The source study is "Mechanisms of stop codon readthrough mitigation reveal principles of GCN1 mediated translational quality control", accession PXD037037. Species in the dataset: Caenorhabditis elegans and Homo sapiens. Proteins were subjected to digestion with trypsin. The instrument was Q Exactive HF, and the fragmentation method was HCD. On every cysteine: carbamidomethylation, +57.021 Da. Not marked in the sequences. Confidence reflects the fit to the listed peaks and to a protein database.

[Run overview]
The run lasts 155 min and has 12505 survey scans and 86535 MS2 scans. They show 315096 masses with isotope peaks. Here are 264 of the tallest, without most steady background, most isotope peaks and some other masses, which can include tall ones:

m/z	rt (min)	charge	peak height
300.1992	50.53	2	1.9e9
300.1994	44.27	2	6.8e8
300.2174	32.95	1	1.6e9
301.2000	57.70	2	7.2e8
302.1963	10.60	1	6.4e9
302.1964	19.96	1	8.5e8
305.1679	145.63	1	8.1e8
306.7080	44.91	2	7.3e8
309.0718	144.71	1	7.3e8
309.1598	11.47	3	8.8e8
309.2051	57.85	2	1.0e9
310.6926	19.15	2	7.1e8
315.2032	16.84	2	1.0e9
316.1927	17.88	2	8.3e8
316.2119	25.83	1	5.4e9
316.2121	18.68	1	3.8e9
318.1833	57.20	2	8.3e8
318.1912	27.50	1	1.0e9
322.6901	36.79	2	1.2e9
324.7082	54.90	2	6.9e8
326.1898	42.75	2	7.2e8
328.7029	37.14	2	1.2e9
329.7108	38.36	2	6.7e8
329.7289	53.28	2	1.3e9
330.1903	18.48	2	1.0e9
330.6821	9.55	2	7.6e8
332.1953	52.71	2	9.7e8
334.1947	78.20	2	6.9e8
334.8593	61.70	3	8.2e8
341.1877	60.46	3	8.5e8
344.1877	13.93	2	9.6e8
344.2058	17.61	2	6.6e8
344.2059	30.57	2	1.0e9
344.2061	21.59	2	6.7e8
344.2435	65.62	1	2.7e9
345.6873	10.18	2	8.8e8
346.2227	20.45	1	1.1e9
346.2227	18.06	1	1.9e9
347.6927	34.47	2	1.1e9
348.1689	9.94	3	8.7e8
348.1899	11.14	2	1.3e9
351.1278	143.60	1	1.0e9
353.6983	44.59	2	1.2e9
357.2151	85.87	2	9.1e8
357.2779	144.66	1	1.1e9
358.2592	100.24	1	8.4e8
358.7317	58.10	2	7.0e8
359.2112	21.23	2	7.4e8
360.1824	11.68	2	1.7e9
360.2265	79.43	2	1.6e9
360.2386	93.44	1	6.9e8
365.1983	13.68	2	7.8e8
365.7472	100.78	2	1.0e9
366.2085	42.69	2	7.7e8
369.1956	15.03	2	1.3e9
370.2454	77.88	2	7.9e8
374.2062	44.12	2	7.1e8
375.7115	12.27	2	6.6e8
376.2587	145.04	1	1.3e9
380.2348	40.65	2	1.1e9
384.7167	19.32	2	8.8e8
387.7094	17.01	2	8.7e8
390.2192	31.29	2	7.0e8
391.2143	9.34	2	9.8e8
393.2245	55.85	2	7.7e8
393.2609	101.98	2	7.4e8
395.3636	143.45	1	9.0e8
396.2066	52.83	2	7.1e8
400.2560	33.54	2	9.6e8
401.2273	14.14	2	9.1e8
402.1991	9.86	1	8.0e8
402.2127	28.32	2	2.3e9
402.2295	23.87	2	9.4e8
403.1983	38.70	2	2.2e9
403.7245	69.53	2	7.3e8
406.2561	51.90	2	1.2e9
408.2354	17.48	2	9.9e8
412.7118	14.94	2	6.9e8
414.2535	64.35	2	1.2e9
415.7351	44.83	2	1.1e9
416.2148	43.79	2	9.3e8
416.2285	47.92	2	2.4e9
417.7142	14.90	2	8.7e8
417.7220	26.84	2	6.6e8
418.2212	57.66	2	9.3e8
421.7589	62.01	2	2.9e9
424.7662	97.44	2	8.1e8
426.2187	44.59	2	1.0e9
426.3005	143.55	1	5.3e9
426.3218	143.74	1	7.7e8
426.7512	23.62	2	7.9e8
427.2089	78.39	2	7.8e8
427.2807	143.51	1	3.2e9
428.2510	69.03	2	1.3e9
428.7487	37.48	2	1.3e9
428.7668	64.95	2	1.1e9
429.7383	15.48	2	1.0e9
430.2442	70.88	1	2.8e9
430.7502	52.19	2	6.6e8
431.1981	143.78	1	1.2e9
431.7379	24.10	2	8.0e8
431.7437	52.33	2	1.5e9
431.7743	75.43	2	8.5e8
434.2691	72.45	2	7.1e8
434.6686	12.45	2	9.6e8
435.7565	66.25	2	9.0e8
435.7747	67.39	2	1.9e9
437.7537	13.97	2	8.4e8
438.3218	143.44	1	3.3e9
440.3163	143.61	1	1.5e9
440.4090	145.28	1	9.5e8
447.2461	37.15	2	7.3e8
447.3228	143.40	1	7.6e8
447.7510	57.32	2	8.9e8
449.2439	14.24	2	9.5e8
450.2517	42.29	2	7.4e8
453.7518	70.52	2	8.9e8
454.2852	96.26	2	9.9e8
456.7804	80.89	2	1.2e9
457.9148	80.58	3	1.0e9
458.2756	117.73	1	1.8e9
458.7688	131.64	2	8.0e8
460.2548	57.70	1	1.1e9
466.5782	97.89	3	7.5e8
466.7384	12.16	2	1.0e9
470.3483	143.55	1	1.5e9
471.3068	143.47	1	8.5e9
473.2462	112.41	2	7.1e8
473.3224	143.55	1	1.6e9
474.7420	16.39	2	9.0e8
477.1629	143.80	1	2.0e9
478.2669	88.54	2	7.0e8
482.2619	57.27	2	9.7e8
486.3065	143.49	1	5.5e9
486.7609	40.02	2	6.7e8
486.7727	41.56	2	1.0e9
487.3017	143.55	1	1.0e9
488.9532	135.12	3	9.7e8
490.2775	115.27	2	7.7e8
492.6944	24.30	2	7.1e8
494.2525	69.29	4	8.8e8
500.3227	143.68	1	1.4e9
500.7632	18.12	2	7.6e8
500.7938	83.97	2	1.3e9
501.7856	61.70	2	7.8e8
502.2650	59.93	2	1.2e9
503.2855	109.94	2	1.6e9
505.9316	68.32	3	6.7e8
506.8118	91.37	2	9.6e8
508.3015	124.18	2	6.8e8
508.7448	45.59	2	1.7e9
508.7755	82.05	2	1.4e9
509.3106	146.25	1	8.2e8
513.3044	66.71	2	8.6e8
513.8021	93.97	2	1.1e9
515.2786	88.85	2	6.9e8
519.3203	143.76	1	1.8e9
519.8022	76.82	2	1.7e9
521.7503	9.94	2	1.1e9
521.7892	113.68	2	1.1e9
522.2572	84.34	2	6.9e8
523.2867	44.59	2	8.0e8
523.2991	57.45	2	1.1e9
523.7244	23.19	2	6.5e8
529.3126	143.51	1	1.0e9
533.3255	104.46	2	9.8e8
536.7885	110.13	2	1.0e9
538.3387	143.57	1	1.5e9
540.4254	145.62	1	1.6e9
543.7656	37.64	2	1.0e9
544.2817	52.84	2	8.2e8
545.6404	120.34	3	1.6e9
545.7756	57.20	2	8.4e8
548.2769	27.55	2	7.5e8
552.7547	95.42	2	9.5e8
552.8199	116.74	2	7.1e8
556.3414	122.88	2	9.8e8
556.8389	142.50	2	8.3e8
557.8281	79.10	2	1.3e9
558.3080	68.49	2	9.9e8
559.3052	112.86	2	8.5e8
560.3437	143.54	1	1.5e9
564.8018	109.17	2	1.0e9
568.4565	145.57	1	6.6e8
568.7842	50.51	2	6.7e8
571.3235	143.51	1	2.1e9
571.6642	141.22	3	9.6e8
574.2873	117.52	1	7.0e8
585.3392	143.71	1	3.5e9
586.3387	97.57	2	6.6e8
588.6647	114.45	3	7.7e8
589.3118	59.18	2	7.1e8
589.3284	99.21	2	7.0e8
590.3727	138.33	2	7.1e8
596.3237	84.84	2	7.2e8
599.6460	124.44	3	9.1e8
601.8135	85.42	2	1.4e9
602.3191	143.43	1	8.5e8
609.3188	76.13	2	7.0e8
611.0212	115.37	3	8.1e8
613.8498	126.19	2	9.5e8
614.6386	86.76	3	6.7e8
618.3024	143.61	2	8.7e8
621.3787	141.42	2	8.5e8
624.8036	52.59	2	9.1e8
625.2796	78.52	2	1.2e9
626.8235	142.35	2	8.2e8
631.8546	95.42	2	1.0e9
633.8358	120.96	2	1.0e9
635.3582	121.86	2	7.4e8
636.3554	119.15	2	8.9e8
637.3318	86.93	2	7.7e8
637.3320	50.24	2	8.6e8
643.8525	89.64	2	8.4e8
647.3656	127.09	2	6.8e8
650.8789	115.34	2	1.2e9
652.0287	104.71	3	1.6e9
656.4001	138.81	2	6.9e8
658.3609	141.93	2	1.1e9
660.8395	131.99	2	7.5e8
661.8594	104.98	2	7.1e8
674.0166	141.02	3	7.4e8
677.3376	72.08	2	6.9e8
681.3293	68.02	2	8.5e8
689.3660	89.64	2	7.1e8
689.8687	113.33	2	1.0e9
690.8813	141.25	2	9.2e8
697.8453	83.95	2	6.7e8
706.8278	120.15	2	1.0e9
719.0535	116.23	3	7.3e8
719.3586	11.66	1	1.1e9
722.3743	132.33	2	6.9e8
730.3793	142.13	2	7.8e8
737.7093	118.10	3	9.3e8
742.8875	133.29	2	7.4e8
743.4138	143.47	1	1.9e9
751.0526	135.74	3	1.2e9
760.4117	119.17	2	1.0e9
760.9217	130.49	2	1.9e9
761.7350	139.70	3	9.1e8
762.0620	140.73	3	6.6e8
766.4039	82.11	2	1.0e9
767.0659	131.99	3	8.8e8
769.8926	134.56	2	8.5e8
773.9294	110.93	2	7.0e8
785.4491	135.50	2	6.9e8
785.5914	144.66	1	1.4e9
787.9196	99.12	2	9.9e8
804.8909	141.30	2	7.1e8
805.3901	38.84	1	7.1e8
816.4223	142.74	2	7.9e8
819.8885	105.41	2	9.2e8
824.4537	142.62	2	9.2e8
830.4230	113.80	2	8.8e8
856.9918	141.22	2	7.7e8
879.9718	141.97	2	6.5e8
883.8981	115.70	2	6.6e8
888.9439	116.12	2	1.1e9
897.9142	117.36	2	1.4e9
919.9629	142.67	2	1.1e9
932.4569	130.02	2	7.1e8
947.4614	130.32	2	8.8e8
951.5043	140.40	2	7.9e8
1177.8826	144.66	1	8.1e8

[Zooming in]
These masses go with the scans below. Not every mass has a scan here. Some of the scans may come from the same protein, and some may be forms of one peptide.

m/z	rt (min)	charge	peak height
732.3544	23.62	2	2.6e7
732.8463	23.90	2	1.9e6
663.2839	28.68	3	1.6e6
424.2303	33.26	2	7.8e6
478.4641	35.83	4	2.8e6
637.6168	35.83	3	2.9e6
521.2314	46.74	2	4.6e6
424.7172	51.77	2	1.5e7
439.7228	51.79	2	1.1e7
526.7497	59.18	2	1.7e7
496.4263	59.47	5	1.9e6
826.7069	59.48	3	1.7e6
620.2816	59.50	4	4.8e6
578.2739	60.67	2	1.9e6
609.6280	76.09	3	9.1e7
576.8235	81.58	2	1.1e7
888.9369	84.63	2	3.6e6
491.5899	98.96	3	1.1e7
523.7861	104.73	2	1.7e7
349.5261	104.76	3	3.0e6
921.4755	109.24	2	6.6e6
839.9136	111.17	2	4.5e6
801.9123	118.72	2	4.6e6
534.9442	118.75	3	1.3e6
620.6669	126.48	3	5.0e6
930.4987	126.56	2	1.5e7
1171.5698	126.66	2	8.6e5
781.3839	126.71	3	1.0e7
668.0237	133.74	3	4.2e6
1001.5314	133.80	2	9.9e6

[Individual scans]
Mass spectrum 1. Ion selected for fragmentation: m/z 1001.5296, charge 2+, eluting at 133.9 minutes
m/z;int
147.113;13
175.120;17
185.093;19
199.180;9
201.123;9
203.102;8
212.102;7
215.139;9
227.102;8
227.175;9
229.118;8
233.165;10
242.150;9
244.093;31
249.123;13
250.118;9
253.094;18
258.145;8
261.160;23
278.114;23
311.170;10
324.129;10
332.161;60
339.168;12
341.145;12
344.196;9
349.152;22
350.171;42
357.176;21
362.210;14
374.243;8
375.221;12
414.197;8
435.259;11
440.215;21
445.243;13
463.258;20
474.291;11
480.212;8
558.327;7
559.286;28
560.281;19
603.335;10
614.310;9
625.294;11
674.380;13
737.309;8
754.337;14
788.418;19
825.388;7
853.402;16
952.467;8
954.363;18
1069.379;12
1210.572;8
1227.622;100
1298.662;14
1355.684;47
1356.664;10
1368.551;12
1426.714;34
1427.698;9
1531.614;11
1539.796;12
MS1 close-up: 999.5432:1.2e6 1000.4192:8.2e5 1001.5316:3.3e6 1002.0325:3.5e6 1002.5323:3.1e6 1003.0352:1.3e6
Hits:
  TTFLLAGAPENVNAEVVEK (secure)
Source protein: IBR domain-containing protein (CELE_Y58A7A.4, Q966A5)
Marked peaks:
| m/z | ion |
|---|---|
| 1227.62 | y11 |
| 332.16 | b3-H2O |
| 1355.68 | y13 |
| 350.17 | b3 |
| 1426.71 | y14 |
| 244.09 | EN internal |
| 261.16 | FL internal |
| 440.22 | PENV internal |
| 463.26 | b4 |
| 185.09 | b2-H2O |
| 788.42 | y7 |
| 1298.66 | y12 |
| 362.21 | TFL internal |
| 249.12 | TF internal |
| 674.38 | y6 |
| 147.11 | y1 |
| 445.24 | b4-H2O |
| 1539.80 | y15 |
| 375.22 | y3 |
| 341.15 | PEN internal |
| 625.29 | PENVNA internal |
| 474.29 | y4 |
| 435.26 | a4 |
| 603.34 | y5 |
| 233.17 | FL-CO internal |
| 227.18 | LL internal |
| 614.31 | y11^2 |
| 242.15 | LAG internal |
| 344.20 | TFL-H2O internal |
| 199.18 | LL-CO internal |
| 201.12 | EV-CO internal |
| 374.24 | FLL internal |
| 203.10 | b2 |
| 414.20 | VNAE internal |
| 258.15 | y2-H2O |
| 229.12 | EV internal |
| 227.10 | PE internal |
| 558.33 | b5-H2O |

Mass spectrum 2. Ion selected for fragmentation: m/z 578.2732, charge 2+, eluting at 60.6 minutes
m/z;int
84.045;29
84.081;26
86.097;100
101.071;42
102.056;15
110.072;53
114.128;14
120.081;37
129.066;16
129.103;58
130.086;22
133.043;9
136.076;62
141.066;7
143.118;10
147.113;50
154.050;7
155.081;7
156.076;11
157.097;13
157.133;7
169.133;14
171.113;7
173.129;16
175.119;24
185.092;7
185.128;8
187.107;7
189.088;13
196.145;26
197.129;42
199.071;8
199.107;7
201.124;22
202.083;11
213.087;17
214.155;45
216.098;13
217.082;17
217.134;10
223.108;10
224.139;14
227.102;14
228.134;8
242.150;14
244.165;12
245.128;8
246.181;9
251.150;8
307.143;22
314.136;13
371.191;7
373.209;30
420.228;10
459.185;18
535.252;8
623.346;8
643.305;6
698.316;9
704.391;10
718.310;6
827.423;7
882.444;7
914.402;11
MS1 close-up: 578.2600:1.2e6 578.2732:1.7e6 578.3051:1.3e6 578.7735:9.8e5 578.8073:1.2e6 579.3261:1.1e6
Hits:
  QLSEYDLCK (secure)
Source protein: Secreted protein (CELE_T12D8.5, O45783)
Marked peaks:
| m/z | ion |
|---|---|
| 86.10 | imm(L/I) |
| 136.08 | imm(Y) |
| 129.10 | y1-H2O |
| 147.11 | y1 |
| 214.16 | a2 |
| 101.07 | a1 |
| 84.05 | imm(E-H2O) |
| 84.08 | imm(K-NH3) |
| 130.09 | y1-NH3 |
| 307.14 | y2 |
| 102.06 | imm(E) |
| 224.14 | b2-H2O |
| 242.15 | b2 |
| 420.23 | y3 |
| 133.04 | imm(C(cam)) |
| 698.32 | y5 |
| 535.25 | y4 |
| 718.31 | b6-H2O |

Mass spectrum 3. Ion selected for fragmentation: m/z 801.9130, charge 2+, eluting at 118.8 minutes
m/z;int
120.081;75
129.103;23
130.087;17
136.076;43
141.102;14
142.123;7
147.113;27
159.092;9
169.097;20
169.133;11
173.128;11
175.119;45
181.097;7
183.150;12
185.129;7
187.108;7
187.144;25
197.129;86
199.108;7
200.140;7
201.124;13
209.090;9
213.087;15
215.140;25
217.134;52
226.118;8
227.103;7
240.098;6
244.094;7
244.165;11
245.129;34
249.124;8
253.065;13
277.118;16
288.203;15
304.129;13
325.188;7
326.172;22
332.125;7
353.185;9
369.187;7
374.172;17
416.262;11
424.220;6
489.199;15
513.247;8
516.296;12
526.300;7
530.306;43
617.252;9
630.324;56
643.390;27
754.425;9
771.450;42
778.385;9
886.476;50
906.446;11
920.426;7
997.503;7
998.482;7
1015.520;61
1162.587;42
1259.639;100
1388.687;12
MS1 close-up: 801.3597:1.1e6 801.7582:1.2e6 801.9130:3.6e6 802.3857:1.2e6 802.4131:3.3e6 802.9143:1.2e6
Hits:
  LTEPFEDQINQLR (secure)
Source protein: IBR domain-containing protein (CELE_Y58A7A.4, Q966A5)
Marked peaks:
| m/z | ion |
|---|---|
| 1259.64 | y10 |
| 197.13 | b2-H2O |
| 120.08 | imm(F) |
| 1015.52 | y8 |
| 630.32 | y10^2 |
| 217.13 | PF-CO internal |
| 886.48 | y7 |
| 175.12 | y1 |
| 530.31 | y4 |
| 771.45 | y6 |
| 1162.59 | y9 |
| 245.13 | PF internal |
| 643.39 | y5 |
| 187.14 | a2 |
| 215.14 | b2 |
| 326.17 | b3-H2O |
| 374.17 | EPF internal |
| 277.12 | FE internal |
| 288.20 | y2 |
| 489.20 | PFED internal |
| 1388.69 | y11 |
| 416.26 | y3 |
| 754.43 | y6-NH3 |
| 209.09 | EP-H2O internal |
| 249.12 | FE-CO internal |
| 227.10 | EP internal |
| 997.50 | y8-H2O |
| 199.11 | EP-CO internal |
| 244.09 | DQ internal |

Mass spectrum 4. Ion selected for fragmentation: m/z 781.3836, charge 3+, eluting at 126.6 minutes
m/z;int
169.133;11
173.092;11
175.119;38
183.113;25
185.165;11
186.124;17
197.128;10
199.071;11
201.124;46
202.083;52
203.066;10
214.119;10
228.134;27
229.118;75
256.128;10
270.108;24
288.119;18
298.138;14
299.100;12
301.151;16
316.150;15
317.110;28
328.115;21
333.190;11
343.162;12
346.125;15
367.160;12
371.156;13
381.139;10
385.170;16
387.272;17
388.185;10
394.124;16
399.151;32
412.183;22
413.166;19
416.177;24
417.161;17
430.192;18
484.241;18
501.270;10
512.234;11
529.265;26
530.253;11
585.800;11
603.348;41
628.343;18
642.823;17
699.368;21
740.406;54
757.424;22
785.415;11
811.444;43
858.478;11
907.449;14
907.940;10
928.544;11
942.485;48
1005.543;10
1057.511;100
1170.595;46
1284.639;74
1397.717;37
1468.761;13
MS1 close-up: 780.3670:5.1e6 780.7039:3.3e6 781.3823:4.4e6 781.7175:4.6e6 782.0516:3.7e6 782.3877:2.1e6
Hits:
  IDSNVEDTALNIDMAHSELVR (secure)
Source protein: Putative syntaxin-5 (syx-5, Q20797)
Marked peaks:
| m/z | ion |
|---|---|
| 1057.51 | y9 |
| 229.12 | b2 |
| 1284.64 | y11 |
| 740.41 | y6 |
| 202.08 | SN internal |
| 942.49 | y8 |
| 201.12 | a2 |
| 1170.60 | y10 |
| 811.44 | y7 |
| 603.35 | y5 |
| 175.12 | y1 |
| 1397.72 | y12 |
| 317.11 | DSN internal |
| 228.13 | LN internal |
| 529.27 | b5 |
| 270.11 | DTA-H2O internal |
| 416.18 | DSNV internal |
| 412.18 | b4-H2O |
| 328.12 | EDT-H2O internal |
| 699.37 | y12^2 |
| 413.17 | b4-NH3 |
| 288.12 | DTA internal |
| 430.19 | b4 |
| 186.12 | NV-CO internal |
| 417.16 | EDTA internal |
| 642.82 | y11^2 |
| 387.27 | y3 |
| 301.15 | SNV internal |
| 346.13 | EDT internal |
| 316.15 | b3 |
| 907.45 | y16^2 |
| 298.14 | b3-H2O |
| 1468.76 | y13 |
| 299.10 | DSN-H2O internal |
| 343.16 | NVE internal |
| 785.42 | y14^2 |
| 512.23 | b5-NH3 |
| 585.80 | y10^2 |
| 173.09 | TA internal |
| 214.12 | NV internal |
| 501.27 | a5 |
| 203.07 | DS internal |

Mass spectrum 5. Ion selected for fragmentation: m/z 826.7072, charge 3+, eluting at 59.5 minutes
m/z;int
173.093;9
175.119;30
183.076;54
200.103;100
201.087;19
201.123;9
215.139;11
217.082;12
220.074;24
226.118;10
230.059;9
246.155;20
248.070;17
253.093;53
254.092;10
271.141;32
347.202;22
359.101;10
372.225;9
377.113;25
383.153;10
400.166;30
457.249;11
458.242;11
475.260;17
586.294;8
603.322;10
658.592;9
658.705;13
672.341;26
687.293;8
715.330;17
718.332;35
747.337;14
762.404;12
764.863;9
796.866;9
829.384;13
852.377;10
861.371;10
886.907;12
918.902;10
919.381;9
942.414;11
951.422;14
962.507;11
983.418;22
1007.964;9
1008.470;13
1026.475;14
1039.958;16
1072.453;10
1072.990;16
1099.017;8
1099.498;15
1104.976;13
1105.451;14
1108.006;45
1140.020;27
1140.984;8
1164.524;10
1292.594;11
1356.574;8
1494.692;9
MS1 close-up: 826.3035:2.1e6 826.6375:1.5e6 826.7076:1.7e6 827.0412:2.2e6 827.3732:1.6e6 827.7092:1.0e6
Hits:
  AQAEIEDEVHQSDHM[Oxidation]REFYK (secure)
Source protein: sphinganine-1-phosphate aldolase (spl-3, Q966E7)
Marked peaks:
| m/z | ion |
|---|---|
| 200.10 | b2 |
| 183.08 | b2-NH3 |
| 1108.01 | y18-CH4SO^2 |
| 271.14 | b3 |
| 1140.02 | y18^2 |
| 983.42 | y15^2 |
| 715.33 | y11-CH4SO^2 |
| 1039.96 | y16^2 |
| 951.42 | y15-CH4SO^2 |
| 1026.48 | y7 |
| 747.34 | y11^2 |
| 1008.47 | y7-H2O |
| 886.91 | y14-CH4SO^2 |
| 457.25 | y3 |
| 1292.59 | y10-CH4SO |
| 918.90 | y14^2 |
| 383.15 | b4-NH3 |
| 852.38 | y13-H2O^2 |
| 1007.96 | y16-CH4SO^2 |
| 796.87 | y12^2 |
| 1356.57 | y10 |
| 586.29 | y4 |

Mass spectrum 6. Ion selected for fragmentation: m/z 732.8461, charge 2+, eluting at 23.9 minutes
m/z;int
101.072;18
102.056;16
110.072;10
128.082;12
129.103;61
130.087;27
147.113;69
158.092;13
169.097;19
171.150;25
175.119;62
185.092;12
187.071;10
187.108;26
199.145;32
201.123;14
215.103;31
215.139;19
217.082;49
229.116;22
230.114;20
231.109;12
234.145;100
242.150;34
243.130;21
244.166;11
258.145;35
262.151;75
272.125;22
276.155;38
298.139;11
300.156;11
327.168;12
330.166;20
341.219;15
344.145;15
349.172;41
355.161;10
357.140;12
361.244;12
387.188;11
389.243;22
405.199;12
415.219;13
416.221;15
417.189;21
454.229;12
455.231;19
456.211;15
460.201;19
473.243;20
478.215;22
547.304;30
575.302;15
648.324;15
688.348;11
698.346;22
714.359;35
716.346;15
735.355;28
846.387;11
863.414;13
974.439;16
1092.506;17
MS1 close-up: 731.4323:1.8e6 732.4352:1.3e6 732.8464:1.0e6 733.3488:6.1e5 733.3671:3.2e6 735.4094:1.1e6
Hits:
  VDGTTQQSGIEN[Deamidated]SK (secure)
Marked peaks:
| m/z | ion |
|---|---|
| 234.15 | y2 |
| 147.11 | y1 |
| 129.10 | y1-H2O |
| 349.17 | y3 |
| 258.15 | SGI internal |
| 215.10 | b2 |
| 735.36 | y7 |
| 130.09 | y1-NH3 |
| 187.11 | a2 |
| 478.22 | y4 |
| 272.13 | b3 |
| 460.20 | y4-H2O |
| 101.07 | imm(Q) |
| 102.06 | imm(E) |
| 974.44 | y9-NH3 |
| 456.21 | b5-H2O |
| 648.32 | y6 |
| 863.41 | y8 |
| 300.16 | GIE internal |
| 387.19 | SGIE internal |
| 846.39 | y8-NH3 |
| 355.16 | b4-H2O |

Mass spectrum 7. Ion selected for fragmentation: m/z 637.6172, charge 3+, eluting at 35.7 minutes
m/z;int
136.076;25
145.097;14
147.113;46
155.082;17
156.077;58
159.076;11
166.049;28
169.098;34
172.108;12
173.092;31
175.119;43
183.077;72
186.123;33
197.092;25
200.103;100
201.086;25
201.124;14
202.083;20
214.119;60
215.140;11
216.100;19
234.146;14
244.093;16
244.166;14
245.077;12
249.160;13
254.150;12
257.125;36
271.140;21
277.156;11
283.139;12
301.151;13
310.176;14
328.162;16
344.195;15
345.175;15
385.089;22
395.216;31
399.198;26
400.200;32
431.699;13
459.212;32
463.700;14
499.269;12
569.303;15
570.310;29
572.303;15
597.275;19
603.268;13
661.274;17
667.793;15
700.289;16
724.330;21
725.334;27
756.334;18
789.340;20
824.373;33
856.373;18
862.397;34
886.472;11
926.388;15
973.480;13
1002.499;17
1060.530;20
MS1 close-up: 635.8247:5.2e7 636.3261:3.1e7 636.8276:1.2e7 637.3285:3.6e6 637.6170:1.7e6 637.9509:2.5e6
Compared with scan 5, the neutral mass is about 567.27 Da lighter. Recurring here: scan 5's b2 and b3. Moved by the same mass, divided by the ion's charge: that scan's y7 to 459.21 (y3 here), y11^2 to 463.70 (y7^2 here), y16^2 to 756.33 (y12^2 here), y18^2 to 856.37 (y14^2 here).
Hits:
  AQAEIEDEVHQSDHM[Oxidation]R (secure)
Source protein: sphinganine-1-phosphate aldolase (spl-3, Q966E7)
Marked peaks:
| m/z | ion |
|---|---|
| 200.10 | b2 |
| 183.08 | b2-NH3 |
| 175.12 | y1 |
| 862.40 | y7-CH4SO |
| 824.37 | y14-CH4SO^2 |
| 459.21 | y3 |
| 395.22 | y3-CH4SO |
| 725.33 | y6-CH4SO |
| 271.14 | b3 |
| 724.33 | y12-CH4SO^2 |
| 789.34 | y6 |
| 597.28 | y5-CH4SO |
| 756.33 | y12^2 |
| 856.37 | y14^2 |
| 661.27 | y5 |
| 926.39 | y7 |
| 463.70 | y7^2 |
| 431.70 | y7-CH4SO^2 |
| 172.11 | a2 |

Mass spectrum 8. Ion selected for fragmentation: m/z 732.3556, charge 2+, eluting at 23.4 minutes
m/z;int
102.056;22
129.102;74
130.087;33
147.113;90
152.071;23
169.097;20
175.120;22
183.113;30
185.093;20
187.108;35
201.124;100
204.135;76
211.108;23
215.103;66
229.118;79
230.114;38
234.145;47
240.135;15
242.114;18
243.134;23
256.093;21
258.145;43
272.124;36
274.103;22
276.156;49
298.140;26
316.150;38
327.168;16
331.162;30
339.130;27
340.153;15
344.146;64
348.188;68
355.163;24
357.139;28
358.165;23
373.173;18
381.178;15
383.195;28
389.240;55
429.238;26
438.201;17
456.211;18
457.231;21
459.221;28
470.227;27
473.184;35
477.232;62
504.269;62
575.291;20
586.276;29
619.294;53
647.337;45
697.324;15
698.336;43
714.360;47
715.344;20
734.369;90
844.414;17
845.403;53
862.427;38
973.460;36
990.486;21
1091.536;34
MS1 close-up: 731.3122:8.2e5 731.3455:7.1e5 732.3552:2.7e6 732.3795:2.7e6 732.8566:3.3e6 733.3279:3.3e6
Against scan 6, this peptide measures about 0.98 Da lighter. The peaks in common include that scan's b2, b3, y1 and y2. Shifted by that mass: scan 6's y3 to 348.19, y4 to 477.23, y6 to 647.34, y7 to 734.37, y8 to 862.43.
Hits:
  VDGTTQQSGIENSK (secure)
Marked peaks:
| m/z | ion |
|---|---|
| 734.37 | y7 |
| 147.11 | y1 |
| 129.10 | y1-H2O |
| 348.19 | y3 |
| 215.10 | b2 |
| 477.23 | y4 |
| 845.40 | y8-NH3 |
| 234.15 | y2 |
| 647.34 | y6 |
| 258.15 | SGI internal |
| 862.43 | y8 |
| 272.12 | b3 |
| 973.46 | y9-NH3 |
| 187.11 | a2 |
| 1091.54 | y10 |
| 130.09 | y1-NH3 |
| 331.16 | y3-NH3 |
| 459.22 | y4-H2O |
| 355.16 | b4-H2O |
| 274.10 | DGT internal |
| 102.06 | imm(E) |
| 256.09 | DGT-H2O internal |
| 990.49 | y9 |
| 373.17 | b4 |
| 456.21 | b5-H2O |
| 844.41 | y8-H2O |
| 240.14 | SGI-H2O internal |

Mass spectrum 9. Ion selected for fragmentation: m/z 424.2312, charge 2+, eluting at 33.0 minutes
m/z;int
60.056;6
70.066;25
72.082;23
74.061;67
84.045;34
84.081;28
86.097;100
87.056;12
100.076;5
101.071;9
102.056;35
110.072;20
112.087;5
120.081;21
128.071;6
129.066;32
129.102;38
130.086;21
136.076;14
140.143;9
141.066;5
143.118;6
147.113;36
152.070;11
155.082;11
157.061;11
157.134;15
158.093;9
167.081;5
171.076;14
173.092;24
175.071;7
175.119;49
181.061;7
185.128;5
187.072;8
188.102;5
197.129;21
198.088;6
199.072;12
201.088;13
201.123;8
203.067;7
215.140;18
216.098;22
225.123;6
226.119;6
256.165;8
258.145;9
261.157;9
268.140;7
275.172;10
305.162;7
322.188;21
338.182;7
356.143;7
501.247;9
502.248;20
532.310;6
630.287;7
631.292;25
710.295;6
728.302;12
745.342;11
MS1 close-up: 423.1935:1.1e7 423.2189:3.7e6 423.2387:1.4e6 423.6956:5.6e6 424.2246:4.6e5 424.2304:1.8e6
Hits:
  SDITGLNK (probable)
Source protein: Putative syntaxin-5 (syx-5, Q20797)
Marked peaks:
| m/z | ion |
|---|---|
| 86.10 | imm(L/I) |
| 74.06 | imm(T) |
| 129.10 | y1-H2O |
| 147.11 | y1 |
| 84.08 | imm(K-NH3) |
| 130.09 | y1-NH3 |
| 87.06 | imm(N) |
| 258.15 | y5-NH3^2 |
| 261.16 | y2 |
| 175.07 | a2 |
| 203.07 | b2 |
| 532.31 | y5 |

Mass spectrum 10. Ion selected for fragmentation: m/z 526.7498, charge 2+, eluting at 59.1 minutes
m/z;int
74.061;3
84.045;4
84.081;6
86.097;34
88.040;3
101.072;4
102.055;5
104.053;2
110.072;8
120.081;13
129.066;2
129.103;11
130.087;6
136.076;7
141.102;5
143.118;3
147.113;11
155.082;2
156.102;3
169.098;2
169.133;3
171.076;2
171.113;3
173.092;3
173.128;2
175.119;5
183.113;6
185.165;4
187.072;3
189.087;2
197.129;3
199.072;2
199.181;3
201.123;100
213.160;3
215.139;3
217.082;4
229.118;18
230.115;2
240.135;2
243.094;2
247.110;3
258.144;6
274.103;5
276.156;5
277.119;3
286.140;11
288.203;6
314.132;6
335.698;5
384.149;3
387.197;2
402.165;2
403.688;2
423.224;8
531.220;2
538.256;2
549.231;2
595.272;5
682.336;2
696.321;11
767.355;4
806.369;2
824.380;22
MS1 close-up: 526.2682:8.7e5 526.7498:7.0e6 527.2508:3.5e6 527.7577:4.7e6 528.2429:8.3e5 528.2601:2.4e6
Hits:
  DLGATGDFEK (secure)
Source protein: IBR domain-containing protein (CELE_Y58A7A.4, Q966A5)
Marked peaks:
| m/z | ion |
|---|---|
| 201.12 | a2 |
| 86.10 | imm(L/I) |
| 824.38 | y8 |
| 229.12 | b2 |
| 120.08 | imm(F) |
| 696.32 | y6 |
| 129.10 | y1-H2O |
| 286.14 | b3 |
| 147.11 | y1 |
| 423.22 | y3 |
| 84.08 | imm(K-NH3) |
| 130.09 | y1-NH3 |
| 258.14 | a3 |
| 102.06 | imm(E) |
| 595.27 | y5 |
| 276.16 | y2 |
| 274.10 | TGD internal |
| 101.07 | GA-CO internal |
| 767.36 | y7 |
| 84.05 | imm(E-H2O) |
| 88.04 | a1 |
| 74.06 | imm(T) |
| 173.09 | AT internal |
| 143.12 | LG-CO internal |
| 171.11 | LG internal |
| 277.12 | FE internal |
| 806.37 | y8-H2O |
| 129.07 | GA internal |
| 538.26 | y4 |
| 230.12 | GAT internal |
| 403.69 | y8-H2O^2 |
| 155.08 | AT-H2O internal |

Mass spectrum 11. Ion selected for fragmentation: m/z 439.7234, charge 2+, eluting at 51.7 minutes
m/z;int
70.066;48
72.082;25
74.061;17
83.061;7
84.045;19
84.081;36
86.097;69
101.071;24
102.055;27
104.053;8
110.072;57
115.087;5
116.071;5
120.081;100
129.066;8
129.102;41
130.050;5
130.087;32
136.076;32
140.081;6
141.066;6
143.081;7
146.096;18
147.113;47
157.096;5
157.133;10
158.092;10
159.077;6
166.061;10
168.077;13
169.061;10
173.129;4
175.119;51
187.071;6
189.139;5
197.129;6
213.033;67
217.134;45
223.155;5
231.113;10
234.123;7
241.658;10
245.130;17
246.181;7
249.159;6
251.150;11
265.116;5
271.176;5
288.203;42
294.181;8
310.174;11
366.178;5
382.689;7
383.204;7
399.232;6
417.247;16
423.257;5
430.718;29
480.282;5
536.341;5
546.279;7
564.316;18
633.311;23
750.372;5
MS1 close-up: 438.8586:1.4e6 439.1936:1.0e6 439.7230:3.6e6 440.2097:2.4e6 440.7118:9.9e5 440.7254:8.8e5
Hits:
  QGEFEIR (secure)
Source protein: IBR domain-containing protein (CELE_Y58A7A.4, Q966A5)
Marked peaks:
| m/z | ion |
|---|---|
| 120.08 | imm(F) |
| 86.10 | imm(L/I) |
| 175.12 | y1 |
| 288.20 | y2 |
| 430.72 | precursor-H2O^2 |
| 102.06 | imm(E) |
| 101.07 | a1 |
| 84.05 | imm(E-H2O) |
| 564.32 | y4 |
| 417.25 | y3 |
| 168.08 | b2-H2O |
| 169.06 | b2-NH3 |
| 158.09 | a2 |
| 399.23 | y3-H2O |
| 271.18 | y2-NH3 |

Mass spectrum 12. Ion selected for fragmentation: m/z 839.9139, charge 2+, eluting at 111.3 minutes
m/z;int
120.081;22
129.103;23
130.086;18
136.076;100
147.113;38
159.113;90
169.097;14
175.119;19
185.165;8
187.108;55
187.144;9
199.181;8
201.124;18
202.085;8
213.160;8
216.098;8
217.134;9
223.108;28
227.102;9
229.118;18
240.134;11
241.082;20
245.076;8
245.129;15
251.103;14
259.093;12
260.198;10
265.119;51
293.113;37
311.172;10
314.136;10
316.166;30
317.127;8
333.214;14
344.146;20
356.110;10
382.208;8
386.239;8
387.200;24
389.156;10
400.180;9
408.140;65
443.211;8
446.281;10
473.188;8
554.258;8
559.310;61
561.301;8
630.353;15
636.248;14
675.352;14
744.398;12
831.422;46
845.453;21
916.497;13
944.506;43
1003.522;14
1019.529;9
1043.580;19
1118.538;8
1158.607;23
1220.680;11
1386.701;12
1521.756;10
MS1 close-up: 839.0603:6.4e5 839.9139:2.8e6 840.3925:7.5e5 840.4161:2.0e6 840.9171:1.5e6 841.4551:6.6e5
Hits:
  YEDLDVLSNAPESVK (secure)
Source protein: Small ribosomal subunit protein uS15m (mrps-15, Q9NAP9)
Marked peaks:
| m/z | ion |
|---|---|
| 136.08 | imm(Y) |
| 159.11 | SV-CO internal |
| 408.14 | b3 |
| 559.31 | y5 |
| 187.11 | SV internal |
| 265.12 | a2 |
| 831.42 | y8 |
| 944.51 | y9 |
| 147.11 | y1 |
| 293.11 | b2 |
| 129.10 | y1-H2O |
| 1158.61 | y11 |
| 344.15 | DLD internal |
| 1043.58 | y10 |
| 201.12 | LS internal |
| 229.12 | DL internal |
| 130.09 | y1-NH3 |
| 630.35 | y6 |
| 636.25 | b5 |
| 169.10 | AP internal |
| 333.21 | y3 |
| 1386.70 | y13 |
| 744.40 | y7 |
| 314.14 | PES internal |
| 227.10 | PE internal |
| 443.21 | DLDV internal |
| 245.08 | ED internal |
| 213.16 | VL internal |
| 185.17 | VL-CO internal |
| 473.19 | EDLD internal |

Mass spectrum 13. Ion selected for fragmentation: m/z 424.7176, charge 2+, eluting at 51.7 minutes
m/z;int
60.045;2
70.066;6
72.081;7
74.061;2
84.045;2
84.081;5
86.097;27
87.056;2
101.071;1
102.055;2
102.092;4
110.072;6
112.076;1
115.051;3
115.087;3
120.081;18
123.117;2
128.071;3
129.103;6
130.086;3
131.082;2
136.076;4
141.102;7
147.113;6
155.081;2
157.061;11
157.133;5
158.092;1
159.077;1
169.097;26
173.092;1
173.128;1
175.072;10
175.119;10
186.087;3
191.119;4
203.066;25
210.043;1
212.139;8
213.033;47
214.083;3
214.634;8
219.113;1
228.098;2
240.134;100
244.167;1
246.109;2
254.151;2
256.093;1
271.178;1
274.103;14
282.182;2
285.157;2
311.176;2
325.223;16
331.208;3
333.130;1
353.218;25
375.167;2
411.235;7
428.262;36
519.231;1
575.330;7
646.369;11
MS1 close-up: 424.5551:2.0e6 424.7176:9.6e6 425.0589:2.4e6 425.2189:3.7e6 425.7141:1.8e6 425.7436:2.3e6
Hits:
  SDAFPGVR (secure)
Source protein: sphinganine-1-phosphate aldolase (spl-3, Q966E7)
Marked peaks:
| m/z | ion |
|---|---|
| 428.26 | y4 |
| 203.07 | b2 |
| 120.08 | imm(F) |
| 274.10 | b3 |
| 646.37 | y6 |
| 175.12 | y1 |
| 175.07 | a2 |
| 214.63 | y4^2 |
| 72.08 | imm(V) |
| 575.33 | y5 |
| 411.24 | y4-NH3 |
| 70.07 | imm(P) |
| 331.21 | y3 |
| 60.05 | a1 |
| 246.11 | a3 |
| 254.15 | PGV internal |
| 256.09 | b3-H2O |
| 158.09 | y1-NH3 |

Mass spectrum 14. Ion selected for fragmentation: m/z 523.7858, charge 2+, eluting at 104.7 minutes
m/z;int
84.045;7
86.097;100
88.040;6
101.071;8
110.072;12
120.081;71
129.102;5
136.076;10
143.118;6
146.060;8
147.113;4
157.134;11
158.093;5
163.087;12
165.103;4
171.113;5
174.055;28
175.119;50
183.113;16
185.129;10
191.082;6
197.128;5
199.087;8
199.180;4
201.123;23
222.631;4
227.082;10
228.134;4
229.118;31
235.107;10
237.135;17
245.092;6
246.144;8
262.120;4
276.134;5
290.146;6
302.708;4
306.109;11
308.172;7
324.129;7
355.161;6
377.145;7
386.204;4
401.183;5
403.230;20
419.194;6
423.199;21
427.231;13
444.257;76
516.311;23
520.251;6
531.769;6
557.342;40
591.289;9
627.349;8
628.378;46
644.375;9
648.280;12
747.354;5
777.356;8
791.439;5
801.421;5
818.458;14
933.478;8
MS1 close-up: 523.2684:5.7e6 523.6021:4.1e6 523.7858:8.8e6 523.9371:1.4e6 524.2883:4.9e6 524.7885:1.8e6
Hits:
  SVRTLAEDR (probable)
Source protein: Protein rpi-1 (rpi-1, Q69Z08)
Marked peaks:
| m/z | ion |
|---|---|
| 86.10 | imm(L/I) |
| 444.26 | b4 |
| 175.12 | y1 |
| 628.38 | b6 |
| 557.34 | b5 |
| 427.23 | b4-NH3 |
| 84.05 | imm(E-H2O) |
| 88.04 | imm(D) |
| 290.15 | y2 |
| 419.19 | y3 |
| 401.18 | y3-H2O |
| 158.09 | y1-NH3 |
| 222.63 | b4^2 |
Likely co-fragmented peptide: VHADPAADFQILDR/3 at m/z 523.27, with b2 237.14, b3 308.17, y3 403.23, b4 423.20, y4 516.31, b5 520.25, b6 591.29, y5 644.38, b8 777.36, y6 791.44

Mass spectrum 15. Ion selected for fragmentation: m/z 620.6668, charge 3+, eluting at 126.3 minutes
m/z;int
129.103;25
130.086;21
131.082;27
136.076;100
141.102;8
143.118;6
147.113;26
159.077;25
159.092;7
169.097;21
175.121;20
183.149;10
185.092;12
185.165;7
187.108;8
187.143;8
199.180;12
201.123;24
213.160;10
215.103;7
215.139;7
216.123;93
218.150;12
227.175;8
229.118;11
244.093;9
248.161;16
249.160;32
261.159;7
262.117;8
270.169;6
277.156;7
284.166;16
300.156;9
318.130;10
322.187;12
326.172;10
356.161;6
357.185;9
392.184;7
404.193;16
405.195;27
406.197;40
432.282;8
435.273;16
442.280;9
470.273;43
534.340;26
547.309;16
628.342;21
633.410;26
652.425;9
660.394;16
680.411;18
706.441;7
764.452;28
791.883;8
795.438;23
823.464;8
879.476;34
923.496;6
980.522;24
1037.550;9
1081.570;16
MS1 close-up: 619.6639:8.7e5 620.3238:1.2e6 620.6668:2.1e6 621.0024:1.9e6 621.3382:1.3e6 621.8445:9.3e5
Hits:
  ARELPLDQNYIDALTK (secure)
Source protein: Small ribosomal subunit protein uS15m (mrps-15, Q9NAP9)
Marked peaks:
| m/z | ion |
|---|---|
| 136.08 | imm(Y) |
| 470.27 | b4 |
| 147.11 | y1 |
| 129.10 | y1-H2O |
| 795.44 | b7 |
| 130.09 | y1-NH3 |
| 680.41 | b6 |
| 248.16 | y2 |
| 284.17 | b5^2 |
| 660.39 | y6 |
| 547.31 | y5 |
| 322.19 | y6-NH3^2 |
| 326.17 | PLD internal |
| 442.28 | a4 |
| 357.19 | b3 |
| 300.16 | IDA internal |
| 432.28 | y4 |
| 823.46 | y7 |
| 392.18 | YID internal |
| 923.50 | b8 |

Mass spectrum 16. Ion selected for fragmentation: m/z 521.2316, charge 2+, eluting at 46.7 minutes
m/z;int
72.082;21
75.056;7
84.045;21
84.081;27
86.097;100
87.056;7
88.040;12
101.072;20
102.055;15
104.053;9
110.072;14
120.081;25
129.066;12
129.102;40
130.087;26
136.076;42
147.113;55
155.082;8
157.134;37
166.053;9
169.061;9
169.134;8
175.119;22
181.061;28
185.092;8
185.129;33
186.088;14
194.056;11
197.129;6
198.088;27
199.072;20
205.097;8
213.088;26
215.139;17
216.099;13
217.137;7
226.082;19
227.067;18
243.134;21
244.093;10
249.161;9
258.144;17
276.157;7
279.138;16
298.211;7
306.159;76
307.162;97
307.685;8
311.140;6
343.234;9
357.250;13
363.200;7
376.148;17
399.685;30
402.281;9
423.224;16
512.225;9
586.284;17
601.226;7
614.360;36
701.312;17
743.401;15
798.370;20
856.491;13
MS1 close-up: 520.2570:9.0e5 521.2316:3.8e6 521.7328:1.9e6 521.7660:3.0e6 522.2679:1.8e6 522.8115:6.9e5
Hits:
  QDPDYFEK (secure)
Source protein: Small ribosomal subunit protein uS15m (mrps-15, Q9NAP9)
Marked peaks:
| m/z | ion |
|---|---|
| 147.11 | y1 |
| 136.08 | imm(Y) |
| 129.10 | y1-H2O |
| 399.69 | y6^2 |
| 84.08 | imm(K-NH3) |
| 130.09 | y1-NH3 |
| 120.08 | imm(F) |
| 84.05 | imm(E-H2O) |
| 101.07 | a1 |
| 798.37 | y6 |
| 226.08 | b2-H2O |
| 227.07 | b2-NH3 |
| 701.31 | y5 |
| 376.15 | PDY internal |
| 258.14 | y2-H2O |
| 586.28 | y4 |
| 423.22 | y3 |
| 102.06 | imm(E) |
| 216.10 | a2 |
| 88.04 | imm(D) |
| 244.09 | b2 |
| 512.23 | precursor-H2O^2 |
| 276.16 | y2 |
| 601.23 | b5-H2O |

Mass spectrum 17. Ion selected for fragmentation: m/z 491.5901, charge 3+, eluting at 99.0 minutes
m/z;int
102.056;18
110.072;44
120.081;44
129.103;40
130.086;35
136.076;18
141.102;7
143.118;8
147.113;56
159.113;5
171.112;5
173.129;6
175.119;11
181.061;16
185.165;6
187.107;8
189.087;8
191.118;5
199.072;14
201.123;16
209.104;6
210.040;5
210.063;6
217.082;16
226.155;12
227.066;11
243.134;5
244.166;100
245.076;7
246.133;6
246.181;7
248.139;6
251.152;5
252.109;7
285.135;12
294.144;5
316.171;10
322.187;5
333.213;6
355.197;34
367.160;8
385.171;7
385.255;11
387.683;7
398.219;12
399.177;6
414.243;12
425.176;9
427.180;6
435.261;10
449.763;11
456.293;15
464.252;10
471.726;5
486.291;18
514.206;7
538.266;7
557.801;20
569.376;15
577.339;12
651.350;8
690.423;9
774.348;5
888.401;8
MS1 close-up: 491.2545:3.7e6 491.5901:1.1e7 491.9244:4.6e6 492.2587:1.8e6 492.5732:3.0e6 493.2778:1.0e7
Hits:
  LFHNFDNVIEPK (secure)
Source protein: Beta,beta-carotene 9',10'-oxygenase (bcmo-2, Q9TXT9)
Marked peaks:
| m/z | ion |
|---|---|
| 244.17 | y2 |
| 147.11 | y1 |
| 120.08 | imm(F) |
| 110.07 | imm(H) |
| 129.10 | y1-H2O |
| 130.09 | y1-NH3 |
| 355.20 | y3-H2O |
| 486.29 | y4 |
| 102.06 | imm(E) |
| 398.22 | b3 |
| 285.14 | FH internal |
| 226.16 | y2-H2O |
| 187.11 | y3^2 |
| 888.40 | b7 |
| 252.11 | HN internal |
| 387.68 | b6^2 |
| 514.21 | HNFD internal |
| 399.18 | FHN internal |
| 243.13 | IE internal |
| 774.35 | b6 |
Likely co-fragmented peptide: EDLSEAHIIMSVK/3 at m/z 491.25, with b2 245.08, y2 246.18, y3 333.21, y4 464.25, y5 577.34, y6 690.42

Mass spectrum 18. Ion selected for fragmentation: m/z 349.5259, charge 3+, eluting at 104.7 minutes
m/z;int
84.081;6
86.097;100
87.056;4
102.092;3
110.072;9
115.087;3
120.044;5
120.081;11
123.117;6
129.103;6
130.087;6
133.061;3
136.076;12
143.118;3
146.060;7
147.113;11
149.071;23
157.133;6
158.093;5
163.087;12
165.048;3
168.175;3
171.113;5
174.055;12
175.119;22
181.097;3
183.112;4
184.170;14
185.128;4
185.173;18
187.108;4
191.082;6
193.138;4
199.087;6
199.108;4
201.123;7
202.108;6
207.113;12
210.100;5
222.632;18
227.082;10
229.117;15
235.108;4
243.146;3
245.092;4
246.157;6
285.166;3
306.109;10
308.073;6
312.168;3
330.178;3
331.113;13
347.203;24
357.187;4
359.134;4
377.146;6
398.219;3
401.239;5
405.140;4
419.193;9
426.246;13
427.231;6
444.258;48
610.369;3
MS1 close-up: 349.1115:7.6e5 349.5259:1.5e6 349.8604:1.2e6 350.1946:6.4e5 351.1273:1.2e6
The same neutral mass as scan 14, in a different charge state and at about the same time. The peaks in common include that scan's b4, b4^2, y1 and y3.
Hits:
  SVRTLAEDR (favoured)
Source protein: Protein rpi-1 (rpi-1, Q69Z08), if the peptide is right
Marked peaks:
| m/z | ion |
|---|---|
| 86.10 | imm(L/I) |
| 444.26 | b4 |
| 175.12 | y1 |
| 222.63 | b4^2 |
| 426.25 | b4-H2O |
| 419.19 | y3 |
| 427.23 | b4-NH3 |
| 210.10 | y3^2 |
| 158.09 | y1-NH3 |
| 187.11 | b2 |
| 610.37 | b6-H2O |

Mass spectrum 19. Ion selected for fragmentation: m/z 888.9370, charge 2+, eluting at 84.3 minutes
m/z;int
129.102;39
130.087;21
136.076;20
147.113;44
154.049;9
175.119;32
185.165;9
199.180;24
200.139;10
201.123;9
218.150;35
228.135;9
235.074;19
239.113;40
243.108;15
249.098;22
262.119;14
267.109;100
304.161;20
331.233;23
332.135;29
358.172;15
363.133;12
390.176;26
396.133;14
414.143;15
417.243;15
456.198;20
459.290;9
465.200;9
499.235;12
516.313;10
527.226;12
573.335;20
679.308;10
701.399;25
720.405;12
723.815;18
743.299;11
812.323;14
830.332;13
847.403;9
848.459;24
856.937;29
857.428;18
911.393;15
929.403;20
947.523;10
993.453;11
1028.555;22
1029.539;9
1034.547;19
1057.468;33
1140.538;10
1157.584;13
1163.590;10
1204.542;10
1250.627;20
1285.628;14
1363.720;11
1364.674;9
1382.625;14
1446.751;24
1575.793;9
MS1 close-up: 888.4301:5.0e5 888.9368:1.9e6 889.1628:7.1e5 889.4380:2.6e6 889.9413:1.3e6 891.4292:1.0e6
Hits:
  HEM[Oxidation]LSESVQFNQLAK (secure)
Source protein: Putative syntaxin-5 (syx-5, Q20797)
Marked peaks:
| m/z | ion |
|---|---|
| 267.11 | b2 |
| 147.11 | y1 |
| 239.11 | a2 |
| 129.10 | y1-H2O |
| 218.15 | y2 |
| 1057.47 | b9 |
| 856.94 | precursor-CH4SO^2 |
| 390.18 | QFN internal |
| 1446.75 | y13-CH4SO |
| 848.46 | y7 |
| 331.23 | y3 |
| 249.10 | b2-H2O |
| 130.09 | y1-NH3 |
| 929.40 | b8 |
| 1250.63 | y11 |
| 456.20 | b8-H2O^2 |
| 573.34 | y5 |
| 1034.55 | y9 |
| 723.82 | b12^2 |
| 911.39 | b8-H2O |
| 414.14 | b3 |
| 243.11 | NQ internal |
| 1382.63 | b12-CH4SO |
| 396.13 | b3-H2O |
| 262.12 | FN internal |
| 812.32 | b7-H2O |
| 830.33 | b7 |
| 527.23 | b4 |
| 499.24 | a4 |
| 720.41 | y6 |
| 743.30 | b6 |
| 1363.72 | y12 |
| 200.14 | y2-H2O |
| 947.52 | y8 |
| 1163.59 | y10 |
| 1204.54 | b10 |
| 228.14 | VQ internal |
| 459.29 | y4 |
| 201.12 | y2-NH3 |
| 1575.79 | y14-CH4SO |
| 465.20 | b8^2 |

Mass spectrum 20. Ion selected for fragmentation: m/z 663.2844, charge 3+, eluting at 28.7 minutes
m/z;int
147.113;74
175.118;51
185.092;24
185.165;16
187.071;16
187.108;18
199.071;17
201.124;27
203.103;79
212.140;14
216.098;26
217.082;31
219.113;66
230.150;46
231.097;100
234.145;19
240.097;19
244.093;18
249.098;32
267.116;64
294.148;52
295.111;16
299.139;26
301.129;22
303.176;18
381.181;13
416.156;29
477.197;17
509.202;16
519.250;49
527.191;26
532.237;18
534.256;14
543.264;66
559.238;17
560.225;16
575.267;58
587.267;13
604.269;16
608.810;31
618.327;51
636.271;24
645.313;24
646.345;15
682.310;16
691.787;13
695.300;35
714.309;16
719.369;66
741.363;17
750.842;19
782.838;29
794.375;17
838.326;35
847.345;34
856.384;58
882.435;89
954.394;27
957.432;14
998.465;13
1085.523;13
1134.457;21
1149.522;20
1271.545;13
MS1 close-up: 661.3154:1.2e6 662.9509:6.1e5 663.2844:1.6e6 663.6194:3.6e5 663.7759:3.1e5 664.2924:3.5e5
Hits:
  YMQHYDPQTREEDM[Oxidation]K as its M+1 isotope (favoured)
Source protein: sphinganine-1-phosphate aldolase (spl-3, Q966E7), if the peptide is right
Marked peaks:
| m/z | ion |
|---|---|
| 147.11 | y1 |
| 543.26 | y9-CH4SO^2 |
| 267.12 | a2 |
| 575.27 | y9^2 |
| 294.15 | y2 |
| 230.15 | y2-CH4SO |
| 838.33 | b6 |
| 847.35 | b13^2 |
| 416.16 | HYD internal |
| 782.84 | y12^2 |
| 1149.52 | y9 |
| 750.84 | y12-CH4SO^2 |
| 532.24 | a4 |
| 714.31 | y11^2 |
| 560.23 | b4 |
| 682.31 | y11-CH4SO^2 |
| 295.11 | b2 |
| 1085.52 | y9-CH4SO |

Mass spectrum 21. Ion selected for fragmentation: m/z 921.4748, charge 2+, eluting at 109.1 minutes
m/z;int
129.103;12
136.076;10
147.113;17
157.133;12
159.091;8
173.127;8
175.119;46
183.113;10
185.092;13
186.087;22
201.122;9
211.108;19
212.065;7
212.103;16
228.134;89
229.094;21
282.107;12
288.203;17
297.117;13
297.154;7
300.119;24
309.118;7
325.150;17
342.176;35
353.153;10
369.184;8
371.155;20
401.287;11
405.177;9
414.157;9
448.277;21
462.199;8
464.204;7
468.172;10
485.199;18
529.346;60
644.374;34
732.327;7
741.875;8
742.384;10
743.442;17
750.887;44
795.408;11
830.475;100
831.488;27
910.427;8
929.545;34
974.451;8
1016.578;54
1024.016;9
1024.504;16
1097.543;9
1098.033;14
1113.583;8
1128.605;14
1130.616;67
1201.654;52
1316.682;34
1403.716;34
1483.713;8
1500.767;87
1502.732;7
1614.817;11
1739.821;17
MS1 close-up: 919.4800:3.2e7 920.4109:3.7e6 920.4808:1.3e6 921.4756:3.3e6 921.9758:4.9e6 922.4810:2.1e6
Hits:
  INNPSDANSVSVDQLIR (secure)
Source protein: Amidase domain-containing protein (faah-3, O45089)
Marked peaks:
| m/z | ion |
|---|---|
| 830.48 | y7 |
| 228.13 | b2 |
| 1500.77 | y14 |
| 1130.62 | y10 |
| 529.35 | y4 |
| 1016.58 | y9 |
| 1201.65 | y11 |
| 175.12 | y1 |
| 750.89 | y14^2 |
| 342.18 | b3 |
| 929.55 | y8 |
| 644.37 | y5 |
| 1403.72 | y13 |
| 1316.68 | y12 |
| 300.12 | PSD internal |
| 186.09 | AN internal |
| 229.09 | NN internal |
| 371.16 | PSDA internal |
| 211.11 | b2-NH3 |
| 485.20 | PSDAN internal |
| 325.15 | b3-NH3 |
| 288.20 | y2 |
| 743.44 | y6 |
| 212.10 | NP internal |
| 185.09 | PS internal |
| 282.11 | PSD-H2O internal |
| 401.29 | y3 |
| 1614.82 | y15 |
| 1113.58 | y10-NH3 |
| 741.88 | y14-H2O^2 |

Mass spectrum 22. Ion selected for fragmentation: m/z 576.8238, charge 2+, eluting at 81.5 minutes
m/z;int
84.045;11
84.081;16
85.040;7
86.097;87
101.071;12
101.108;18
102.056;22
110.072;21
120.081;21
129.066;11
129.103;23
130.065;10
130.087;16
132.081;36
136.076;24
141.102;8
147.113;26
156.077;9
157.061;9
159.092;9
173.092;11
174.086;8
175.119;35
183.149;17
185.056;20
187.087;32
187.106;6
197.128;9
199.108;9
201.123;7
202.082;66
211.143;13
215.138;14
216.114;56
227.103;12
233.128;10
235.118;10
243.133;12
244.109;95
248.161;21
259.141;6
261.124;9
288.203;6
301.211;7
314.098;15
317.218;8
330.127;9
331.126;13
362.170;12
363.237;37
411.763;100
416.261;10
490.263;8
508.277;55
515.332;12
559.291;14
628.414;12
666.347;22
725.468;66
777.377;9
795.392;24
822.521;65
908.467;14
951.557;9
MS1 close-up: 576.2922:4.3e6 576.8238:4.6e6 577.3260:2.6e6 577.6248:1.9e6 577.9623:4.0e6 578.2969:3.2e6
Hits:
  SNEPPLVQIR (secure)
Source protein: sphinganine-1-phosphate aldolase (spl-3, Q966E7)
Marked peaks:
| m/z | ion |
|---|---|
| 411.76 | y7^2 |
| 86.10 | imm(L/I) |
| 202.08 | b2 |
| 725.47 | y6 |
| 822.52 | y7 |
| 363.24 | y6^2 |
| 175.12 | y1 |
| 102.06 | imm(E) |
| 185.06 | b2-NH3 |
| 183.15 | PL-CO internal |
| 314.10 | b3-NH3 |
| 331.13 | b3 |
| 211.14 | PL internal |
| 101.07 | imm(Q) |
| 628.41 | y5 |
| 515.33 | y4 |
| 227.10 | EP internal |
| 84.05 | imm(E-H2O) |
| 416.26 | y3 |
| 199.11 | EP-CO internal |
| 951.56 | y8 |
| 174.09 | a2 |
| 288.20 | y2 |
Likely co-fragmented peptide: GWIESAPYTK/2 at m/z 576.29, with y1 147.11, b2 244.11, y2 248.16, y4 508.28, y6 666.35, y7 795.39, y8 908.47

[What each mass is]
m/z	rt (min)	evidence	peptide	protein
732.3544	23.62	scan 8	VDGTTQQSGIENSK	-
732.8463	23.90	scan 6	VDGTTQQSGIEN[Deamidated]SK	-
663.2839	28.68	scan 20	YMQHYDPQTREEDM[Oxidation]K as its M+1 isotope (uncertain)	spl-3, if the peptide is right
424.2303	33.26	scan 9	SDITGLNK	syx-5
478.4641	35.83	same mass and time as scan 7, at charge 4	AQAEIEDEVHQSDHM[Oxidation]R	spl-3
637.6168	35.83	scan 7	AQAEIEDEVHQSDHM[Oxidation]R	spl-3
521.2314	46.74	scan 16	QDPDYFEK	mrps-15
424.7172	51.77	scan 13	SDAFPGVR	spl-3
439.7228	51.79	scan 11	QGEFEIR	IBR domain-containing protein (Q966A5)
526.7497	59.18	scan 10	DLGATGDFEK	IBR domain-containing protein (Q966A5)
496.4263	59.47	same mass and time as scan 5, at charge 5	AQAEIEDEVHQSDHM[Oxidation]REFYK	spl-3
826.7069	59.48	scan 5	AQAEIEDEVHQSDHM[Oxidation]REFYK	spl-3
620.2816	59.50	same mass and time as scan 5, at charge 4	AQAEIEDEVHQSDHM[Oxidation]REFYK	spl-3
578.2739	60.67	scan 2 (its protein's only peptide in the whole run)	QLSEYDLCK	Secreted protein (O45783) (rests on one peptide)
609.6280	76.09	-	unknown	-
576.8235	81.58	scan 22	SNEPPLVQIR	spl-3
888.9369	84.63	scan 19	HEM[Oxidation]LSESVQFNQLAK	syx-5
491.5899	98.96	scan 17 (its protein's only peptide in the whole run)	LFHNFDNVIEPK	bcmo-2 (rests on one peptide)
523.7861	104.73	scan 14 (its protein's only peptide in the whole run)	SVRTLAEDR	rpi-1 (rests on one peptide)
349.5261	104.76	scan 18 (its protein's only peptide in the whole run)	SVRTLAEDR (uncertain)	rpi-1, if the peptide is right (rests on one peptide)
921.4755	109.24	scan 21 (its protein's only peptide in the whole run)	INNPSDANSVSVDQLIR	faah-3 (rests on one peptide)
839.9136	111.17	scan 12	YEDLDVLSNAPESVK	mrps-15
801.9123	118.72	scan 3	LTEPFEDQINQLR	IBR domain-containing protein (Q966A5)
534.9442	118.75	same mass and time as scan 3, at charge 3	LTEPFEDQINQLR	IBR domain-containing protein (Q966A5)
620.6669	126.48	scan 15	ARELPLDQNYIDALTK	mrps-15
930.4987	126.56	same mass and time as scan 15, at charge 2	ARELPLDQNYIDALTK	mrps-15
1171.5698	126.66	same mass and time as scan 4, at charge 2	IDSNVEDTALNIDMAHSELVR	syx-5
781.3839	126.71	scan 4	IDSNVEDTALNIDMAHSELVR	syx-5
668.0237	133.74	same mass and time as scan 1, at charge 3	TTFLLAGAPENVNAEVVEK	IBR domain-containing protein (Q966A5)
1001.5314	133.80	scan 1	TTFLLAGAPENVNAEVVEK	IBR domain-containing protein (Q966A5)

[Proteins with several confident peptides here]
- Scans 1, 3, 10 and 11: 4 peptides of IBR domain-containing protein (CELE_Y58A7A.4, Q966A5). These scans cover residues 120-138, 167-173, 353-365 and 617-626 of its 904 residues.
- Scans 4, 9 and 19: 3 peptides of Putative syntaxin-5 (syx-5, Q20797). These scans cover residues 138-152, 193-200 and 362-382 of its 413 residues.
- Scans 5, 7, 13 and 22: 4 peptides of sphinganine-1-phosphate aldolase (spl-3, Q966E7). These scans cover residues 60-69, 93-112 and 170-177 of its 606 residues. Scan 20 may belong here too.
- Scans 12, 15 and 16: 3 peptides of Small ribosomal subunit protein uS15m (mrps-15, Q9NAP9). These scans cover residues 34-41, 43-58 and 99-113 of its 330 residues.